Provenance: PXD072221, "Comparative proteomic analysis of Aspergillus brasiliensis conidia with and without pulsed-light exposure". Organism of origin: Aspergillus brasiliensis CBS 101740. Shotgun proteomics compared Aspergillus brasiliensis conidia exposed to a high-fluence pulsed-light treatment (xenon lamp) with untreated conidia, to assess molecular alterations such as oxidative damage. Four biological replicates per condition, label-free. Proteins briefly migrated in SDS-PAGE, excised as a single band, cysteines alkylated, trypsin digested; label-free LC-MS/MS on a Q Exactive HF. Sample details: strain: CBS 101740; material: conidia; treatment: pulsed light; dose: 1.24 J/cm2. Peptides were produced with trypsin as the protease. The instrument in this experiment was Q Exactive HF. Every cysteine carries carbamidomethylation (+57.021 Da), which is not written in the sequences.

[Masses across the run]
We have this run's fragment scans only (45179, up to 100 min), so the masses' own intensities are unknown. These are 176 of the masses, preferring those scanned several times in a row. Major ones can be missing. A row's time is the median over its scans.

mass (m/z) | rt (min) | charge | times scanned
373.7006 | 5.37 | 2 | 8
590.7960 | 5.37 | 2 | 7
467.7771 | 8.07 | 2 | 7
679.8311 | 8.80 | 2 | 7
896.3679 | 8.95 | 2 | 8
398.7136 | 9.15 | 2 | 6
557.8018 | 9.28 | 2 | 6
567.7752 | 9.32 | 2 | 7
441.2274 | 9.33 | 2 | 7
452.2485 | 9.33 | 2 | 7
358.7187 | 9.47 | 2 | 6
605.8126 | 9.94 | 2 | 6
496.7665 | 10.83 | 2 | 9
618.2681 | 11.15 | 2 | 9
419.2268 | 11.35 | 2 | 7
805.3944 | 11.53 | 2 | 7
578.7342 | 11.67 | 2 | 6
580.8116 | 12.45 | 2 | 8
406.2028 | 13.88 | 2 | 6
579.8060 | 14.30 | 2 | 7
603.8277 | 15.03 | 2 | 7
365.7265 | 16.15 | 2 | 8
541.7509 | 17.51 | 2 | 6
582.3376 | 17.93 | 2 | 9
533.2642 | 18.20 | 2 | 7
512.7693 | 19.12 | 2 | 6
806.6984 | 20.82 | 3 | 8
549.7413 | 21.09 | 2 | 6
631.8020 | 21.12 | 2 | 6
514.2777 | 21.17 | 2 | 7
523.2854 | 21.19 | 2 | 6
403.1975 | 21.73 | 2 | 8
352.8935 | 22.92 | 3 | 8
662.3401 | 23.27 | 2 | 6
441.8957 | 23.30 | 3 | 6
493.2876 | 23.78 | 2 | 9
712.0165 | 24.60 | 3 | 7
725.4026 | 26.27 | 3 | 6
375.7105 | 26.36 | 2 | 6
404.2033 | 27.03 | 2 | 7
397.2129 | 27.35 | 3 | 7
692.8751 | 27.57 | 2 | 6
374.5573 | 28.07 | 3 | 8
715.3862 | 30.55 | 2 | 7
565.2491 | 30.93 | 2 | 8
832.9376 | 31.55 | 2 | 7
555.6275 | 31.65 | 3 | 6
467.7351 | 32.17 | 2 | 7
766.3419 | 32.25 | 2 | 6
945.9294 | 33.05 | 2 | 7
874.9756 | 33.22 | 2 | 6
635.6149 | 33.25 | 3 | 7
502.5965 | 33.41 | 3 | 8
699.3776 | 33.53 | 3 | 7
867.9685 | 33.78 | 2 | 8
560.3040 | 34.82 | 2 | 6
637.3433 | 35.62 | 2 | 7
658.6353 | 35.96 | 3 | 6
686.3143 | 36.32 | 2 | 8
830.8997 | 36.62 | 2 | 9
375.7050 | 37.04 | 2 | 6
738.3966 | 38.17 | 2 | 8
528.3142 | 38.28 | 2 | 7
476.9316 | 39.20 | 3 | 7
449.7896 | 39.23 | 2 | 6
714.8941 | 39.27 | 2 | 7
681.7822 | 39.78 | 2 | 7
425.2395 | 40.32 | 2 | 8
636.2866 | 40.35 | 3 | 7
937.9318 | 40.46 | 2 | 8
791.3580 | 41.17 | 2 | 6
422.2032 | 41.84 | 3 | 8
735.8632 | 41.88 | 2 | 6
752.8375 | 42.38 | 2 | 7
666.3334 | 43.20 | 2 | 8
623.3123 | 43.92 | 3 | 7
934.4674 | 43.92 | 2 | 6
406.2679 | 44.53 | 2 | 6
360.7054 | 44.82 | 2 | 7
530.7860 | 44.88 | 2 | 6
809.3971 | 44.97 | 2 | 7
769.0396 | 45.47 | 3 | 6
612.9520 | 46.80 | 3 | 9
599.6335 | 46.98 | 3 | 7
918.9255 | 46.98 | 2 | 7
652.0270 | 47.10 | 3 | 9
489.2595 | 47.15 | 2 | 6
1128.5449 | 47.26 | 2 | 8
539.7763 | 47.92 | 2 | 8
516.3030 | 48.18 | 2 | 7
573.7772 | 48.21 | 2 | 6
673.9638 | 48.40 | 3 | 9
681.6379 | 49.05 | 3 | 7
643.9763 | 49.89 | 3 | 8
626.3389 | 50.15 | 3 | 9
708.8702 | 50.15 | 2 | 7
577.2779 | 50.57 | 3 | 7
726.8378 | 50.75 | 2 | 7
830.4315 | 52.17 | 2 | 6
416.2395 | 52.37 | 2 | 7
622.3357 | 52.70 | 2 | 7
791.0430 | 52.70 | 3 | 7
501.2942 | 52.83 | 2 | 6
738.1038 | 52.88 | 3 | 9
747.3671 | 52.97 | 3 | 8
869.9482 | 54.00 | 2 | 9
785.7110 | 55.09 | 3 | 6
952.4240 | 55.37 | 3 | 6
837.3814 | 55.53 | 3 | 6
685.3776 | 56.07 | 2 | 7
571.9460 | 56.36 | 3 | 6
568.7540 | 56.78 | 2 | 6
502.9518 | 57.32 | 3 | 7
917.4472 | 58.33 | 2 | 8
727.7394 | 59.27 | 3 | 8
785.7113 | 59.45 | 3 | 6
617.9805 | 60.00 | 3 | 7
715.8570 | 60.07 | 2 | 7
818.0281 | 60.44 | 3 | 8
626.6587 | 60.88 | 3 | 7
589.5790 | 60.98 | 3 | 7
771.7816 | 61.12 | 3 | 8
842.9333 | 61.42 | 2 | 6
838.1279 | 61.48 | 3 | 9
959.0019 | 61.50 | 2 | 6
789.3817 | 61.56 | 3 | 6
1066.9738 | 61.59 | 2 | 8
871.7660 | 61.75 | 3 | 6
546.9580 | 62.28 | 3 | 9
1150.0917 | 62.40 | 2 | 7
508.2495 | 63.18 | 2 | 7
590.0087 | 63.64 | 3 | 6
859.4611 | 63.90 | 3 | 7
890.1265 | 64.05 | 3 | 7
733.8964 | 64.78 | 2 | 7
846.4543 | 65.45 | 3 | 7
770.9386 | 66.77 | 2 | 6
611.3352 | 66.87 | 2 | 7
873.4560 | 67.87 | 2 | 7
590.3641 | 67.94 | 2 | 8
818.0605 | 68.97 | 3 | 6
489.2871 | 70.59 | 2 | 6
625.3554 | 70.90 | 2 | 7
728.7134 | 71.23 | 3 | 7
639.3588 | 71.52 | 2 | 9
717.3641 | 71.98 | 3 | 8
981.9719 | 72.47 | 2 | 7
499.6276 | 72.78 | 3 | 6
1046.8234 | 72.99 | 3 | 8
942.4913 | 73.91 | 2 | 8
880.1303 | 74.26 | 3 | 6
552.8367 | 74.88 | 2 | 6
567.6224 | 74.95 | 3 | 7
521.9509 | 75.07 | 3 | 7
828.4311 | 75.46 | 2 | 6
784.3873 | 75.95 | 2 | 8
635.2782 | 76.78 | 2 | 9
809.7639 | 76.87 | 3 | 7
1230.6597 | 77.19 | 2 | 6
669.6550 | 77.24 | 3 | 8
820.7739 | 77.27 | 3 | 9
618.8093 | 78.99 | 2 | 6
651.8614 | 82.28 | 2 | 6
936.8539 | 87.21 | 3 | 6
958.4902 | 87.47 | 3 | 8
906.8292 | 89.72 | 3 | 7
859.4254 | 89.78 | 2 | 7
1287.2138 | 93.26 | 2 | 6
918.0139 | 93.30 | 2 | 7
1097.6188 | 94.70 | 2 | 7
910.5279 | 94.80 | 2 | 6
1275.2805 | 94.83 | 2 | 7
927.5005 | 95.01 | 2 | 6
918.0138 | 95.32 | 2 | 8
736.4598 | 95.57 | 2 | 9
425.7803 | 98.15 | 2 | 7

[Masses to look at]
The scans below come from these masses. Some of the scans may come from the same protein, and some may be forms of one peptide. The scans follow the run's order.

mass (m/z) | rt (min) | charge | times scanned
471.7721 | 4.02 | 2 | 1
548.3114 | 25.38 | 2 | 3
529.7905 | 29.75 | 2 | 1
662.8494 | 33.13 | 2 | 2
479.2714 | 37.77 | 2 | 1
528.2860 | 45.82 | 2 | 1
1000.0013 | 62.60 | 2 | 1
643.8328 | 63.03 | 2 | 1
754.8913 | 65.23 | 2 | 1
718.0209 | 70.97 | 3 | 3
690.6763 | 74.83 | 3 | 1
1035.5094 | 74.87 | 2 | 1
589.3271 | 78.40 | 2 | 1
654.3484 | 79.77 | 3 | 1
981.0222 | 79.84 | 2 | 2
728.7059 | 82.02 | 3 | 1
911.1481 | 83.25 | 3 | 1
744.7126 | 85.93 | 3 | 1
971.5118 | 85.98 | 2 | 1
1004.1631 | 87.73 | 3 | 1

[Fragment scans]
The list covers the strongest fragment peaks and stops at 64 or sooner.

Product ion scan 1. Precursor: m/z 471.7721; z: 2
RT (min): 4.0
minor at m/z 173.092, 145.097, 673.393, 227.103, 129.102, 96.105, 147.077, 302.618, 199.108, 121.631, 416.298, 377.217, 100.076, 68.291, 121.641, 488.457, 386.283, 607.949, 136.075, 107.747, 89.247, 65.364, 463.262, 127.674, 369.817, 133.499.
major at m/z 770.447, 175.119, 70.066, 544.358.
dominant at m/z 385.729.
Possible sequences:
  ATPEQIKR (almost certain, 99%)
From: J domain-containing protein (ASPBRDRAFT_36090, A0A1L9UZ19)
Assignments: 70.066 = imm(P), 145.097 = a2, 173.092 = b2, 175.119 = y1, 199.108 = internal-TP, 227.103 = internal-PE, 377.217 = y6-NH3^2+, 385.729 = y6^2+, 416.298 = y3, 463.262 = precursor-NH3^2+, 544.358 = y4, 673.393 = y5, 770.447 = y6

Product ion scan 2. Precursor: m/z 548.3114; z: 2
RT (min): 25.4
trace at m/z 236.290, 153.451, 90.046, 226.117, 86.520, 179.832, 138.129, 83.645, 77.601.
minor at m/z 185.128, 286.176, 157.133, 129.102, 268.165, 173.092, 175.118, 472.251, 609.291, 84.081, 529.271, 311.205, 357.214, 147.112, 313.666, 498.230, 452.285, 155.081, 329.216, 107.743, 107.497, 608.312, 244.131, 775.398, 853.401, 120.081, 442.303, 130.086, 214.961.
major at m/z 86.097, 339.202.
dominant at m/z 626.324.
Possible sequences:
  LATAIPGPNNK (almost certain, 99%)
From: 4-aminobutyrate aminotransferase (ASPBRDRAFT_133004, A0A1L9UAE8)
Assignments: 84.081 = imm(K-NH3), 86.097 = imm(L/I), 129.102 = y1-H2O, 130.086 = y1-NH3, 147.112 = y1, 155.081 = internal-PG, 157.133 = a2, 173.092 = internal-AT, 185.128 = b2, 244.131 = y2-NH3, 268.165 = b3-H2O, 286.176 = b3, 313.666 = y6^2+, 329.216 = a4, 339.202 = b4-H2O, 357.214 = b4, 452.285 = b5-H2O, 472.251 = y4, 529.271 = y5, 609.291 = y6-NH3, 626.324 = y6

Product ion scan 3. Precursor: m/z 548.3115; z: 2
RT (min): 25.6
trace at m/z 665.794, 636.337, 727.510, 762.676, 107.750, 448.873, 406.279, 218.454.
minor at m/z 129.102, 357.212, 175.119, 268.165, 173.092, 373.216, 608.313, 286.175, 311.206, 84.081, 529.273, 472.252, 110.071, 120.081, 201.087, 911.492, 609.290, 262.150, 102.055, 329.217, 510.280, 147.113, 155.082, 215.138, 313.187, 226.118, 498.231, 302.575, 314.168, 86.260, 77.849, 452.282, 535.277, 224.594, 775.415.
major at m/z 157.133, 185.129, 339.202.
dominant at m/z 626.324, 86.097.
The same precursor as scan 2 and at about the same time. The peaks in common include that scan's b2, b3, b4, y1, y4, y5 and y6.
Possible sequences:
  LATAIPGPNNK (almost certain, 99%)
From: 4-aminobutyrate aminotransferase (ASPBRDRAFT_133004, A0A1L9UAE8)
Assignments: 84.081 = imm(K-NH3), 86.097 = imm(L/I), 129.102 = y1-H2O, 147.113 = y1, 155.082 = internal-PG, 157.133 = a2, 173.092 = internal-AT, 185.129 = b2, 268.165 = b3-H2O, 286.175 = b3, 329.217 = a4, 339.202 = b4-H2O, 357.212 = b4, 452.282 = b5-H2O, 472.252 = y4, 529.273 = y5, 626.324 = y6, 911.492 = y9

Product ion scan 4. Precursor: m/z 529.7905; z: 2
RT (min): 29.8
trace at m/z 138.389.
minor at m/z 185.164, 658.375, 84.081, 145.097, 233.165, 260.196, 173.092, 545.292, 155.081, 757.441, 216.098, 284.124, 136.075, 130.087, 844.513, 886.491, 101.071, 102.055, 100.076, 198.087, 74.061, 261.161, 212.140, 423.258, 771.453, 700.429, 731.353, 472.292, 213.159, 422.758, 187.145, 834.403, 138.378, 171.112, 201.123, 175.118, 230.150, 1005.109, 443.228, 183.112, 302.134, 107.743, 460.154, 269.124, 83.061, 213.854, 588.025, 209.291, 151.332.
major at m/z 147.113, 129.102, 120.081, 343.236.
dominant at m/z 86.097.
Possible sequences:
  ATEVLSDPVK (almost certain, 99%)
From: J domain-containing protein (ASPBRDRAFT_36090, A0A1L9UZ19)
Assignments: 74.061 = imm(T), 84.081 = imm(K-NH3), 86.097 = imm(L/I), 102.055 = imm(E), 129.102 = y1-H2O, 130.087 = y1-NH3, 145.097 = a2, 147.113 = y1, 155.081 = b2-H2O, 173.092 = b2, 183.112 = internal-LS-H2O, 185.164 = internal-VL-CO, 201.123 = internal-LS, 213.159 = internal-VL, 284.124 = b3-H2O, 302.134 = b3, 343.236 = y3, 545.292 = y5, 658.375 = y6, 757.441 = y7, 886.491 = y8

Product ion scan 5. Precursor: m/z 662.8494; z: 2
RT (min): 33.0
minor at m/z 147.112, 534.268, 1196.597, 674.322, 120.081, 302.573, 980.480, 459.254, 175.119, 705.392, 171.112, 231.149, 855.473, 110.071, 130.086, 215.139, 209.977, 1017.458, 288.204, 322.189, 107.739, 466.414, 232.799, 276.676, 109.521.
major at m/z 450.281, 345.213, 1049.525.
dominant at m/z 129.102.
Possible sequences:
  KFGATDFVNPTK (almost certain, 99%)
From: S-(hydroxymethyl)glutathione dehydrogenase (ASPBRDRAFT_33715, A0A1L9U8G9)
Assignments: 120.081 = imm(F), 129.102 = y1-H2O, 130.086 = y1-NH3, 147.112 = y1, 345.213 = y3, 459.254 = y4, 705.392 = y6, 980.480 = b9, 1049.525 = y10, 1196.597 = y11

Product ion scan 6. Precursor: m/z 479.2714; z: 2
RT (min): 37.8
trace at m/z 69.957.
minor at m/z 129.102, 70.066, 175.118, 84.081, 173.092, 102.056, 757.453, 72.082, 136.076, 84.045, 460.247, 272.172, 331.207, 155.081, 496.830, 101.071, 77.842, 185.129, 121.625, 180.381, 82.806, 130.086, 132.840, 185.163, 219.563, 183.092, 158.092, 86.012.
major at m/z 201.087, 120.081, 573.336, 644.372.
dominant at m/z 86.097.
Possible sequences:
  AEIAIEVGR (almost certain, 99%)
From: Pre-mRNA-splicing factor (ASPBRDRAFT_49832, A0A1L9UYQ1)
Assignments: 72.082 = imm(V), 84.045 = imm(E-H2O), 86.097 = imm(L/I), 102.056 = imm(E), 158.092 = y1-NH3, 173.092 = a2, 175.118 = y1, 185.129 = internal-IA, 201.087 = b2, 331.207 = y3, 460.247 = y4, 573.336 = y5, 644.372 = y6, 757.453 = y7

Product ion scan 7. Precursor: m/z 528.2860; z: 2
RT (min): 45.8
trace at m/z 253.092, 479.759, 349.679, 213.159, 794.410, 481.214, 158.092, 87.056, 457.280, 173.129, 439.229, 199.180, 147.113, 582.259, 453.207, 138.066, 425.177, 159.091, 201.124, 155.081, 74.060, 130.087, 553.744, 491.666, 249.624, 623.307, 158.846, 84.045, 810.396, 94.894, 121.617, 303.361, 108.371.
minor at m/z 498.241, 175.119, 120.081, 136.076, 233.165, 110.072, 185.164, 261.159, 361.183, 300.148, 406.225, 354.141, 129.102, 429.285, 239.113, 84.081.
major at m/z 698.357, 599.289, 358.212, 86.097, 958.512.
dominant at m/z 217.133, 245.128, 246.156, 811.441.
Possible sequences:
  FAHVGSVPNK (more likely than not, 75%)
  something unlisted (less likely, 25%)
From: Amidohydrolase-related domain-containing protein (ASPBRDRAFT_46048, A0A1L9UDE8), if the peptide is right
Assignments: 84.081 = imm(K-NH3), 87.056 = imm(N), 110.072 = imm(H), 120.081 = imm(F), 129.102 = y1-H2O, 130.087 = y1-NH3, 147.113 = y1, 261.159 = y2, 300.148 = b6^2+, 349.679 = b7^2+, 358.212 = y3, 457.280 = y4, 599.289 = b6, 698.357 = b7

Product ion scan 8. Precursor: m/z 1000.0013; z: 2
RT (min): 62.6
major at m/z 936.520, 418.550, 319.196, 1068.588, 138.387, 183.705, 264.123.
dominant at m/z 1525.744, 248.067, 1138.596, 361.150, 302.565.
Possible sequences:
  SCLLGCGITTGYGAAVVTAK (highly likely, 90%)
From: S-(hydroxymethyl)glutathione dehydrogenase (ASPBRDRAFT_33715, A0A1L9U8G9)
Assignments: 248.067 = b2, 319.196 = y3, 361.150 = b3, 936.520 = y10, 1138.596 = y12, 1525.744 = y16

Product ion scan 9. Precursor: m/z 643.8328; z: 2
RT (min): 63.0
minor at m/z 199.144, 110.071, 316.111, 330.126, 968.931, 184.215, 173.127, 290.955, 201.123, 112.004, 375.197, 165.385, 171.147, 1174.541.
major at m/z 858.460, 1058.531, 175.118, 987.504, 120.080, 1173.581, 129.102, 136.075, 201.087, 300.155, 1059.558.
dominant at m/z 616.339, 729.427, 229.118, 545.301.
Possible sequences:
  IDAEELAGLAER (almost certain, 99%)
From: J domain-containing protein (ASPBRDRAFT_36090, A0A1L9UZ19)
Assignments: 175.118 = y1, 201.087 = internal-AE, 201.123 = a2, 229.118 = b2, 300.155 = b3, 316.111 = internal-DAE, 330.126 = internal-AEE, 375.197 = y3, 545.301 = y5, 616.339 = y6, 729.427 = y7, 858.460 = y8, 987.504 = y9, 1058.531 = y10, 1173.581 = y11

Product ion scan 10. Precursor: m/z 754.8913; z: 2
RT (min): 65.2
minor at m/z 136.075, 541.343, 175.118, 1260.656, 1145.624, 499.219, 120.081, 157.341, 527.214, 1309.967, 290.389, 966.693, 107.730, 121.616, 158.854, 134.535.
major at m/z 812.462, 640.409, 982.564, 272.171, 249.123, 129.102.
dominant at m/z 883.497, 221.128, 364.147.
Possible sequences:
  TFDYVAGDVGIVPR (almost certain, 99%)
From: Cupin type-1 domain-containing protein (ASPBRDRAFT_132814, A0A1L9U9W3)
Assignments: 120.081 = imm(F), 136.075 = imm(Y), 175.118 = y1, 221.128 = a2, 249.123 = b2, 272.171 = y2, 364.147 = b3, 499.219 = a4, 527.214 = b4, 541.343 = y5, 640.409 = y6, 812.462 = y8, 883.497 = y9, 982.564 = y10, 1145.624 = y11, 1260.656 = y12

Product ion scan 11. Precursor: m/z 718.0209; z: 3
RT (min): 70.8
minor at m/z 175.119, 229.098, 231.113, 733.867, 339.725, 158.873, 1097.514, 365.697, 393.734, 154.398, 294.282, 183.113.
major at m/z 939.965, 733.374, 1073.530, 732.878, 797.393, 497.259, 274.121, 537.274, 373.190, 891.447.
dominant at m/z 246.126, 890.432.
Possible sequences:
  CLVWEGSVLDSEEGIRFR (highly likely, 90%)
From: Citrate synthase (ASPBRDRAFT_45597, A0A1L9UC89)
Assignments: 175.119 = y1, 246.126 = a2, 274.121 = b2, 373.190 = b3, 497.259 = y8^2+, 732.878 = y13^2+, 733.374 = y13^2+ iso1, 797.393 = y14^2+, 890.432 = y15^2+, 939.965 = y16^2+

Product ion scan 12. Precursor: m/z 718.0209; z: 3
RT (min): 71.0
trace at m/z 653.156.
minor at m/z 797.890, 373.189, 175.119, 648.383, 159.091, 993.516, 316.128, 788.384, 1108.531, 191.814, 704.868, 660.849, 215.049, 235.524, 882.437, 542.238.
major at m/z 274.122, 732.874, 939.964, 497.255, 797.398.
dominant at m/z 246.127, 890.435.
The same precursor as scan 11 and at about the same time. The peaks in common include scan 11's b2, b3, y1, y8^2+, y13^2+, y14^2+, y15^2+ and y16^2+.
Possible sequences:
  CLVWEGSVLDSEEGIRFR (almost certain, 99%)
From: Citrate synthase (ASPBRDRAFT_45597, A0A1L9UC89)
Assignments: 159.091 = imm(W), 175.119 = y1, 246.127 = a2, 274.122 = b2, 316.128 = internal-WE, 373.189 = b3, 497.255 = y8^2+, 648.383 = y5, 660.849 = y11^2+, 732.874 = y13^2+, 788.384 = y14-H2O^2+, 797.398 = y14^2+, 890.435 = y15^2+, 939.964 = y16^2+, 993.516 = y8, 1108.531 = y9

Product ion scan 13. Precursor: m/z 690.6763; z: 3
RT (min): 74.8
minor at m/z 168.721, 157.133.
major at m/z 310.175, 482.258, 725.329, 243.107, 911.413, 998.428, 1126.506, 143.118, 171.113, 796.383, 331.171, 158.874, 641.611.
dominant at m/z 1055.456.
Possible sequences:
  GLNQVFTALAGSDANETAYK (highly likely, 90%)
From: 4-aminobutyrate aminotransferase (ASPBRDRAFT_133004, A0A1L9UAE8)
Assignments: 143.118 = a2, 171.113 = b2, 243.107 = internal-NQ, 310.175 = y2, 482.258 = y4, 796.383 = y7, 911.413 = y8, 998.428 = y9, 1055.456 = y10, 1126.506 = y11

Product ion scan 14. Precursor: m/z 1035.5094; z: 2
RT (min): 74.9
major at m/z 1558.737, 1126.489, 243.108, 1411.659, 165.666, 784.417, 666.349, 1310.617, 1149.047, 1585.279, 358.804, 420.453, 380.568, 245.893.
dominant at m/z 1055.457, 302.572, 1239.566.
Possible sequences:
  GLNQVFTALAGSDANETAYK (highly likely, 90%)
From: 4-aminobutyrate aminotransferase (ASPBRDRAFT_133004, A0A1L9UAE8)
Assignments: 243.108 = internal-NQ, 1055.457 = y10, 1126.489 = y11, 1239.566 = y12, 1310.617 = y13, 1411.659 = y14, 1558.737 = y15

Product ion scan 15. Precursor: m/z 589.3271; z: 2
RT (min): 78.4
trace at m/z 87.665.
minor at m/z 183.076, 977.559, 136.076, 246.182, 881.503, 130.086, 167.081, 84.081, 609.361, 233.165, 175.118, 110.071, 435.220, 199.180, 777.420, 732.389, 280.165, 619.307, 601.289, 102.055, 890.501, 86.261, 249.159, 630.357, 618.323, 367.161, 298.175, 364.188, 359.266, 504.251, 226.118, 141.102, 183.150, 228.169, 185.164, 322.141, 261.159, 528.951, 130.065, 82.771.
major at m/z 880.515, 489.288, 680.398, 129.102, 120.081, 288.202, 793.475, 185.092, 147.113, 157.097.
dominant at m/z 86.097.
Possible sequences:
  [+42.0106]-SAPSLASYIVK (almost certain, 99%)
From: Cytochrome b-c1 complex subunit 7 (ASPBRDRAFT_128002, A0A1L9UI72)
Assignments: 84.081 = imm(K-NH3), 86.097 = imm(L/I), 102.055 = a1, 129.102 = y1-H2O, 130.086 = y1-NH3, 136.076 = imm(Y), 147.113 = y1, 157.097 = internal-PS-CO, 167.081 = internal-PS-H2O, 183.076 = b2-H2O, 185.092 = internal-PS, 228.169 = y2-H2O, 246.182 = y2, 280.165 = internal-PSL-H2O, 298.175 = internal-PSL, 322.141 = internal-ASY, 359.266 = y3, 364.188 = internal-SYI, 367.161 = b4-H2O, 489.288 = y9^2+, 609.361 = y5, 619.307 = internal-PSLASY, 680.398 = y6, 793.475 = y7, 880.515 = y8, 977.559 = y9

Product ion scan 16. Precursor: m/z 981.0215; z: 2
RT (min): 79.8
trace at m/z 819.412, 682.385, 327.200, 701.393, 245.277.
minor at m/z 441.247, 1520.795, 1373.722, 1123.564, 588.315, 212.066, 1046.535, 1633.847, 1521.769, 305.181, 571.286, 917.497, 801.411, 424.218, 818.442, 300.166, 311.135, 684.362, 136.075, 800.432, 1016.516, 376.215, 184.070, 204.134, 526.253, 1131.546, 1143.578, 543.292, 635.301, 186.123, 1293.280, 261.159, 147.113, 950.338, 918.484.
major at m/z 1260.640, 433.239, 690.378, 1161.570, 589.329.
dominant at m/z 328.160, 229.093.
Possible sequences:
  NNVLFIVDEVQTGVGATGK (almost certain, 99%)
From: 4-aminobutyrate aminotransferase (ASPBRDRAFT_133004, A0A1L9UAE8)
Assignments: 147.113 = y1, 186.123 = y2-H2O, 204.134 = y2, 212.066 = b2-NH3, 229.093 = b2, 261.159 = internal-LF, 300.166 = a3, 305.181 = y3, 311.135 = b3-NH3, 327.200 = internal-NVL, 328.160 = b3, 376.215 = y4, 424.218 = b4-NH3, 433.239 = y5, 441.247 = b4, 571.286 = b5-NH3, 588.315 = b5, 589.329 = y7, 684.362 = b6-NH3, 690.378 = y8, 701.393 = b6, 800.432 = y9-H2O, 801.411 = y9-NH3, 818.442 = y9, 917.497 = y10, 1046.535 = y11, 1143.578 = y12-H2O, 1161.570 = y12, 1260.640 = y13, 1373.722 = y14, 1520.795 = y15

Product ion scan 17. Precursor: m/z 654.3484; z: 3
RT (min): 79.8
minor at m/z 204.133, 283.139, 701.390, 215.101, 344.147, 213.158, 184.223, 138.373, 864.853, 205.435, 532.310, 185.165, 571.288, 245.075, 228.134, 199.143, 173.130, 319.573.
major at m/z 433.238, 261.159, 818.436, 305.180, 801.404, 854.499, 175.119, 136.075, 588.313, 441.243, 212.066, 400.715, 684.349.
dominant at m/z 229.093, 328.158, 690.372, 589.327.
Same neutral mass as scan 16, at another charge and at about the same time. Shared peaks include scan 16's b5, b6, y2, y3, y5, y7, y8 and y9.
Possible sequences:
  NNVLFIVDEVQTGVGATGK (almost certain, 99%)
From: 4-aminobutyrate aminotransferase (ASPBRDRAFT_133004, A0A1L9UAE8)
Assignments: 185.165 = internal-VL-CO, 204.133 = y2, 212.066 = b2-NH3, 213.158 = internal-VL, 215.101 = internal-VD, 228.134 = internal-VQ, 229.093 = b2, 245.075 = internal-DE, 261.159 = internal-LF, 305.180 = y3, 328.158 = b3, 400.715 = y9-H2O^2+, 433.238 = y5, 441.243 = b4, 532.310 = y6, 571.288 = b5-NH3, 588.313 = b5, 589.327 = y7, 690.372 = y8, 701.390 = b6, 801.404 = y9-NH3, 818.436 = y9

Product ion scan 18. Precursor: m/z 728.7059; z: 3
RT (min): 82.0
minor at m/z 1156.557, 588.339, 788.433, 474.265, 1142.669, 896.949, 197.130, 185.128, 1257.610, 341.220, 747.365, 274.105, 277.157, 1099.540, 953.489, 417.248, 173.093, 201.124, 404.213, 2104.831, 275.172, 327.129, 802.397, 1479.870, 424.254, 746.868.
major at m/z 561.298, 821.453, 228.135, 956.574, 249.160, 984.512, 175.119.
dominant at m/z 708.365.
Possible sequences:
  LNLVENTAATGDYLFSGLER at M+1 (almost certain, 98%)
From: 4-aminobutyrate aminotransferase (ASPBRDRAFT_133004, A0A1L9UAE8)
Assignments: 173.093 = internal-TA, 175.119 = y1, 228.135 = b2, 249.160 = internal-YL-CO, 274.105 = internal-TGD, 277.157 = internal-YL, 341.220 = b3, 417.248 = y3, 474.265 = y4, 561.298 = y5, 708.365 = y6, 821.453 = y7, 984.512 = y8, 1099.540 = y9, 1156.557 = y10, 1257.610 = y11

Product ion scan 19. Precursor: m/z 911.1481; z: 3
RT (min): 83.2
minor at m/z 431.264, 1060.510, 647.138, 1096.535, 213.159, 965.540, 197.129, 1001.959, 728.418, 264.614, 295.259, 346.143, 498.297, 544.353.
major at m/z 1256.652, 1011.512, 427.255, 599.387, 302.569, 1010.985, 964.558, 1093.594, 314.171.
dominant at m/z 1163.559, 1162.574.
Possible sequences:
  AIELLAVSAYDNTIYEHVEPLLTR at M+1 (more likely than not, 65%)
  AIELLAVSAYDN[+0.9840]TIYEHVEPLLTR (less likely, 25%)
From: Interferon-related developmental regulator N-terminal domain-containing protein (ASPBRDRAFT_25938, A0A1L9V333)
Assignments, assuming the first: 314.171 = b3, 427.255 = b4, 599.387 = y5, 728.418 = y6, 964.558 = y8, 1010.985 = y17^2+, 1093.594 = y9, 1162.574 = b21-H2O^2+, 1256.652 = y10

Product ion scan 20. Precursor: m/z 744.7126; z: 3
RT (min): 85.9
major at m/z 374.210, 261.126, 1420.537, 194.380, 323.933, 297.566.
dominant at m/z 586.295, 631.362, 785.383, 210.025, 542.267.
Possible sequences:
  M[+15.9949]LVPMVDVIFADVAQPDQAR at M+1 (about even, 55%)
  MLVPM[+15.9949]VDVIFADVAQPDQAR at M+1 (less likely, 5%)
  something unlisted (about even, 40%)
From: rRNA 2'-O-methyltransferase fibrillarin (ASPBRDRAFT_39489, A0A1L9URY4), if the peptide is right
Assignments, assuming the first: 261.126 = b2, 374.210 = y3, 542.267 = internal-PMVDV, 586.295 = y5, 785.383 = y7

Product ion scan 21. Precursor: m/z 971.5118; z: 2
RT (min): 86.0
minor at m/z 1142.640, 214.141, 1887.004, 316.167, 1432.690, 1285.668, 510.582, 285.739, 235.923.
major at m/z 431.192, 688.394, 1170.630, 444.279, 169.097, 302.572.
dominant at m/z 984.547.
Possible sequences:
  LDIPAFDWPQAPFPSLK (highly likely, 90%)
From: 4-aminobutyrate aminotransferase (ASPBRDRAFT_133004, A0A1L9UAE8)
Assignments: 169.097 = internal-PA, 316.167 = internal-PAF, 431.192 = internal-PAFD, 444.279 = y4, 688.394 = y6, 984.547 = y9, 1170.630 = y10, 1285.668 = y11

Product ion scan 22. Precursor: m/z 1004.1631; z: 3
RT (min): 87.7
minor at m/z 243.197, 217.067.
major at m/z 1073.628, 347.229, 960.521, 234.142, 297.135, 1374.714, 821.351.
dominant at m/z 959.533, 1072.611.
Possible sequences:
  EVNYFGEGGEPSAAQVDSVLGDVDLIISK at M+2 (about even, 55%)
  something unlisted (about even, 45%)
From: J domain-containing protein (ASPBRDRAFT_36090, A0A1L9UZ19), if the peptide is right
Assignments: 234.142 = y2, 347.229 = y3, 821.351 = b7-H2O, 959.533 = y9, 1072.611 = y10

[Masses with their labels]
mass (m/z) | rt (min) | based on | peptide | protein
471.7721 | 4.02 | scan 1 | ATPEQIKR | J domain-containing protein (A0A1L9UZ19)
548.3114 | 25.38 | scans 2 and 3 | LATAIPGPNNK | 4-aminobutyrate aminotransferase (A0A1L9UAE8)
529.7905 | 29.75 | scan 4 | ATEVLSDPVK | J domain-containing protein (A0A1L9UZ19)
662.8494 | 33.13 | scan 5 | KFGATDFVNPTK | S-(hydroxymethyl)glutathione dehydrogenase (A0A1L9U8G9)
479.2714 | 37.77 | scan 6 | AEIAIEVGR | Pre-mRNA-splicing factor (A0A1L9UYQ1)
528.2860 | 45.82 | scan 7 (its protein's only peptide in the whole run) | FAHVGSVPNK (uncertain) | Amidohydrolase-related domain-containing protein (A0A1L9UDE8), if the peptide is right (rests on one peptide)
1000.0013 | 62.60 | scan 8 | SCLLGCGITTGYGAAVVTAK | S-(hydroxymethyl)glutathione dehydrogenase (A0A1L9U8G9)
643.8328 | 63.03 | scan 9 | IDAEELAGLAER | J domain-containing protein (A0A1L9UZ19)
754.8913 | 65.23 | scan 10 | TFDYVAGDVGIVPR | Cupin type-1 domain-containing protein (A0A1L9U9W3)
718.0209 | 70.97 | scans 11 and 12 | CLVWEGSVLDSEEGIRFR | Citrate synthase (A0A1L9UC89)
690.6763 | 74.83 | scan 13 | GLNQVFTALAGSDANETAYK | 4-aminobutyrate aminotransferase (A0A1L9UAE8)
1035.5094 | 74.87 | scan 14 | GLNQVFTALAGSDANETAYK | 4-aminobutyrate aminotransferase (A0A1L9UAE8)
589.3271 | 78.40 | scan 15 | [+42.0106]-SAPSLASYIVK | Cytochrome b-c1 complex subunit 7 (A0A1L9UI72)
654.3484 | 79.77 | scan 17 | NNVLFIVDEVQTGVGATGK | 4-aminobutyrate aminotransferase (A0A1L9UAE8)
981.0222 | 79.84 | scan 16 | NNVLFIVDEVQTGVGATGK | 4-aminobutyrate aminotransferase (A0A1L9UAE8)
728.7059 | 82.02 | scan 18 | LNLVENTAATGDYLFSGLER at M+1 | 4-aminobutyrate aminotransferase (A0A1L9UAE8)
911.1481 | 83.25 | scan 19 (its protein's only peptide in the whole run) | AIELLAVSAYDNTIYEHVEPLLTR at M+1 (uncertain) | Interferon-related developmental regulator N-terminal domain-containing protein (A0A1L9V333) (rests on one peptide)
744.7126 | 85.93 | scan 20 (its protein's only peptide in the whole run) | M[+15.9949]LVPMVDVIFADVAQPDQAR at M+1 (uncertain) | rRNA 2'-O-methyltransferase fibrillarin (A0A1L9URY4), if the peptide is right (rests on one peptide)
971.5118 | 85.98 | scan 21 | LDIPAFDWPQAPFPSLK | 4-aminobutyrate aminotransferase (A0A1L9UAE8)
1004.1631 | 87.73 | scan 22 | EVNYFGEGGEPSAAQVDSVLGDVDLIISK at M+2 (uncertain) | J domain-containing protein (A0A1L9UZ19), if the peptide is right

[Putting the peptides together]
- Scans 1, 4 and 9: 3 peptides of J domain-containing protein (ASPBRDRAFT_36090, A0A1L9UZ19). These scans cover residues 115-122, 155-164 and 399-410 of its 447 residues. Scan 22 may belong here too.
- Scans 2, 3, 13, 14, 16, 17, 18 and 21: 5 peptides of 4-aminobutyrate aminotransferase (ASPBRDRAFT_133004, A0A1L9UAE8). These scans cover residues 46-56, 154-173, 238-254, 318-336 and 402-421 of its 498 residues.
- Scans 5 and 8: 2 peptides of S-(hydroxymethyl)glutathione dehydrogenase (ASPBRDRAFT_33715, A0A1L9U8G9). These scans cover residues 172-191 and 237-248 of its 379 residues.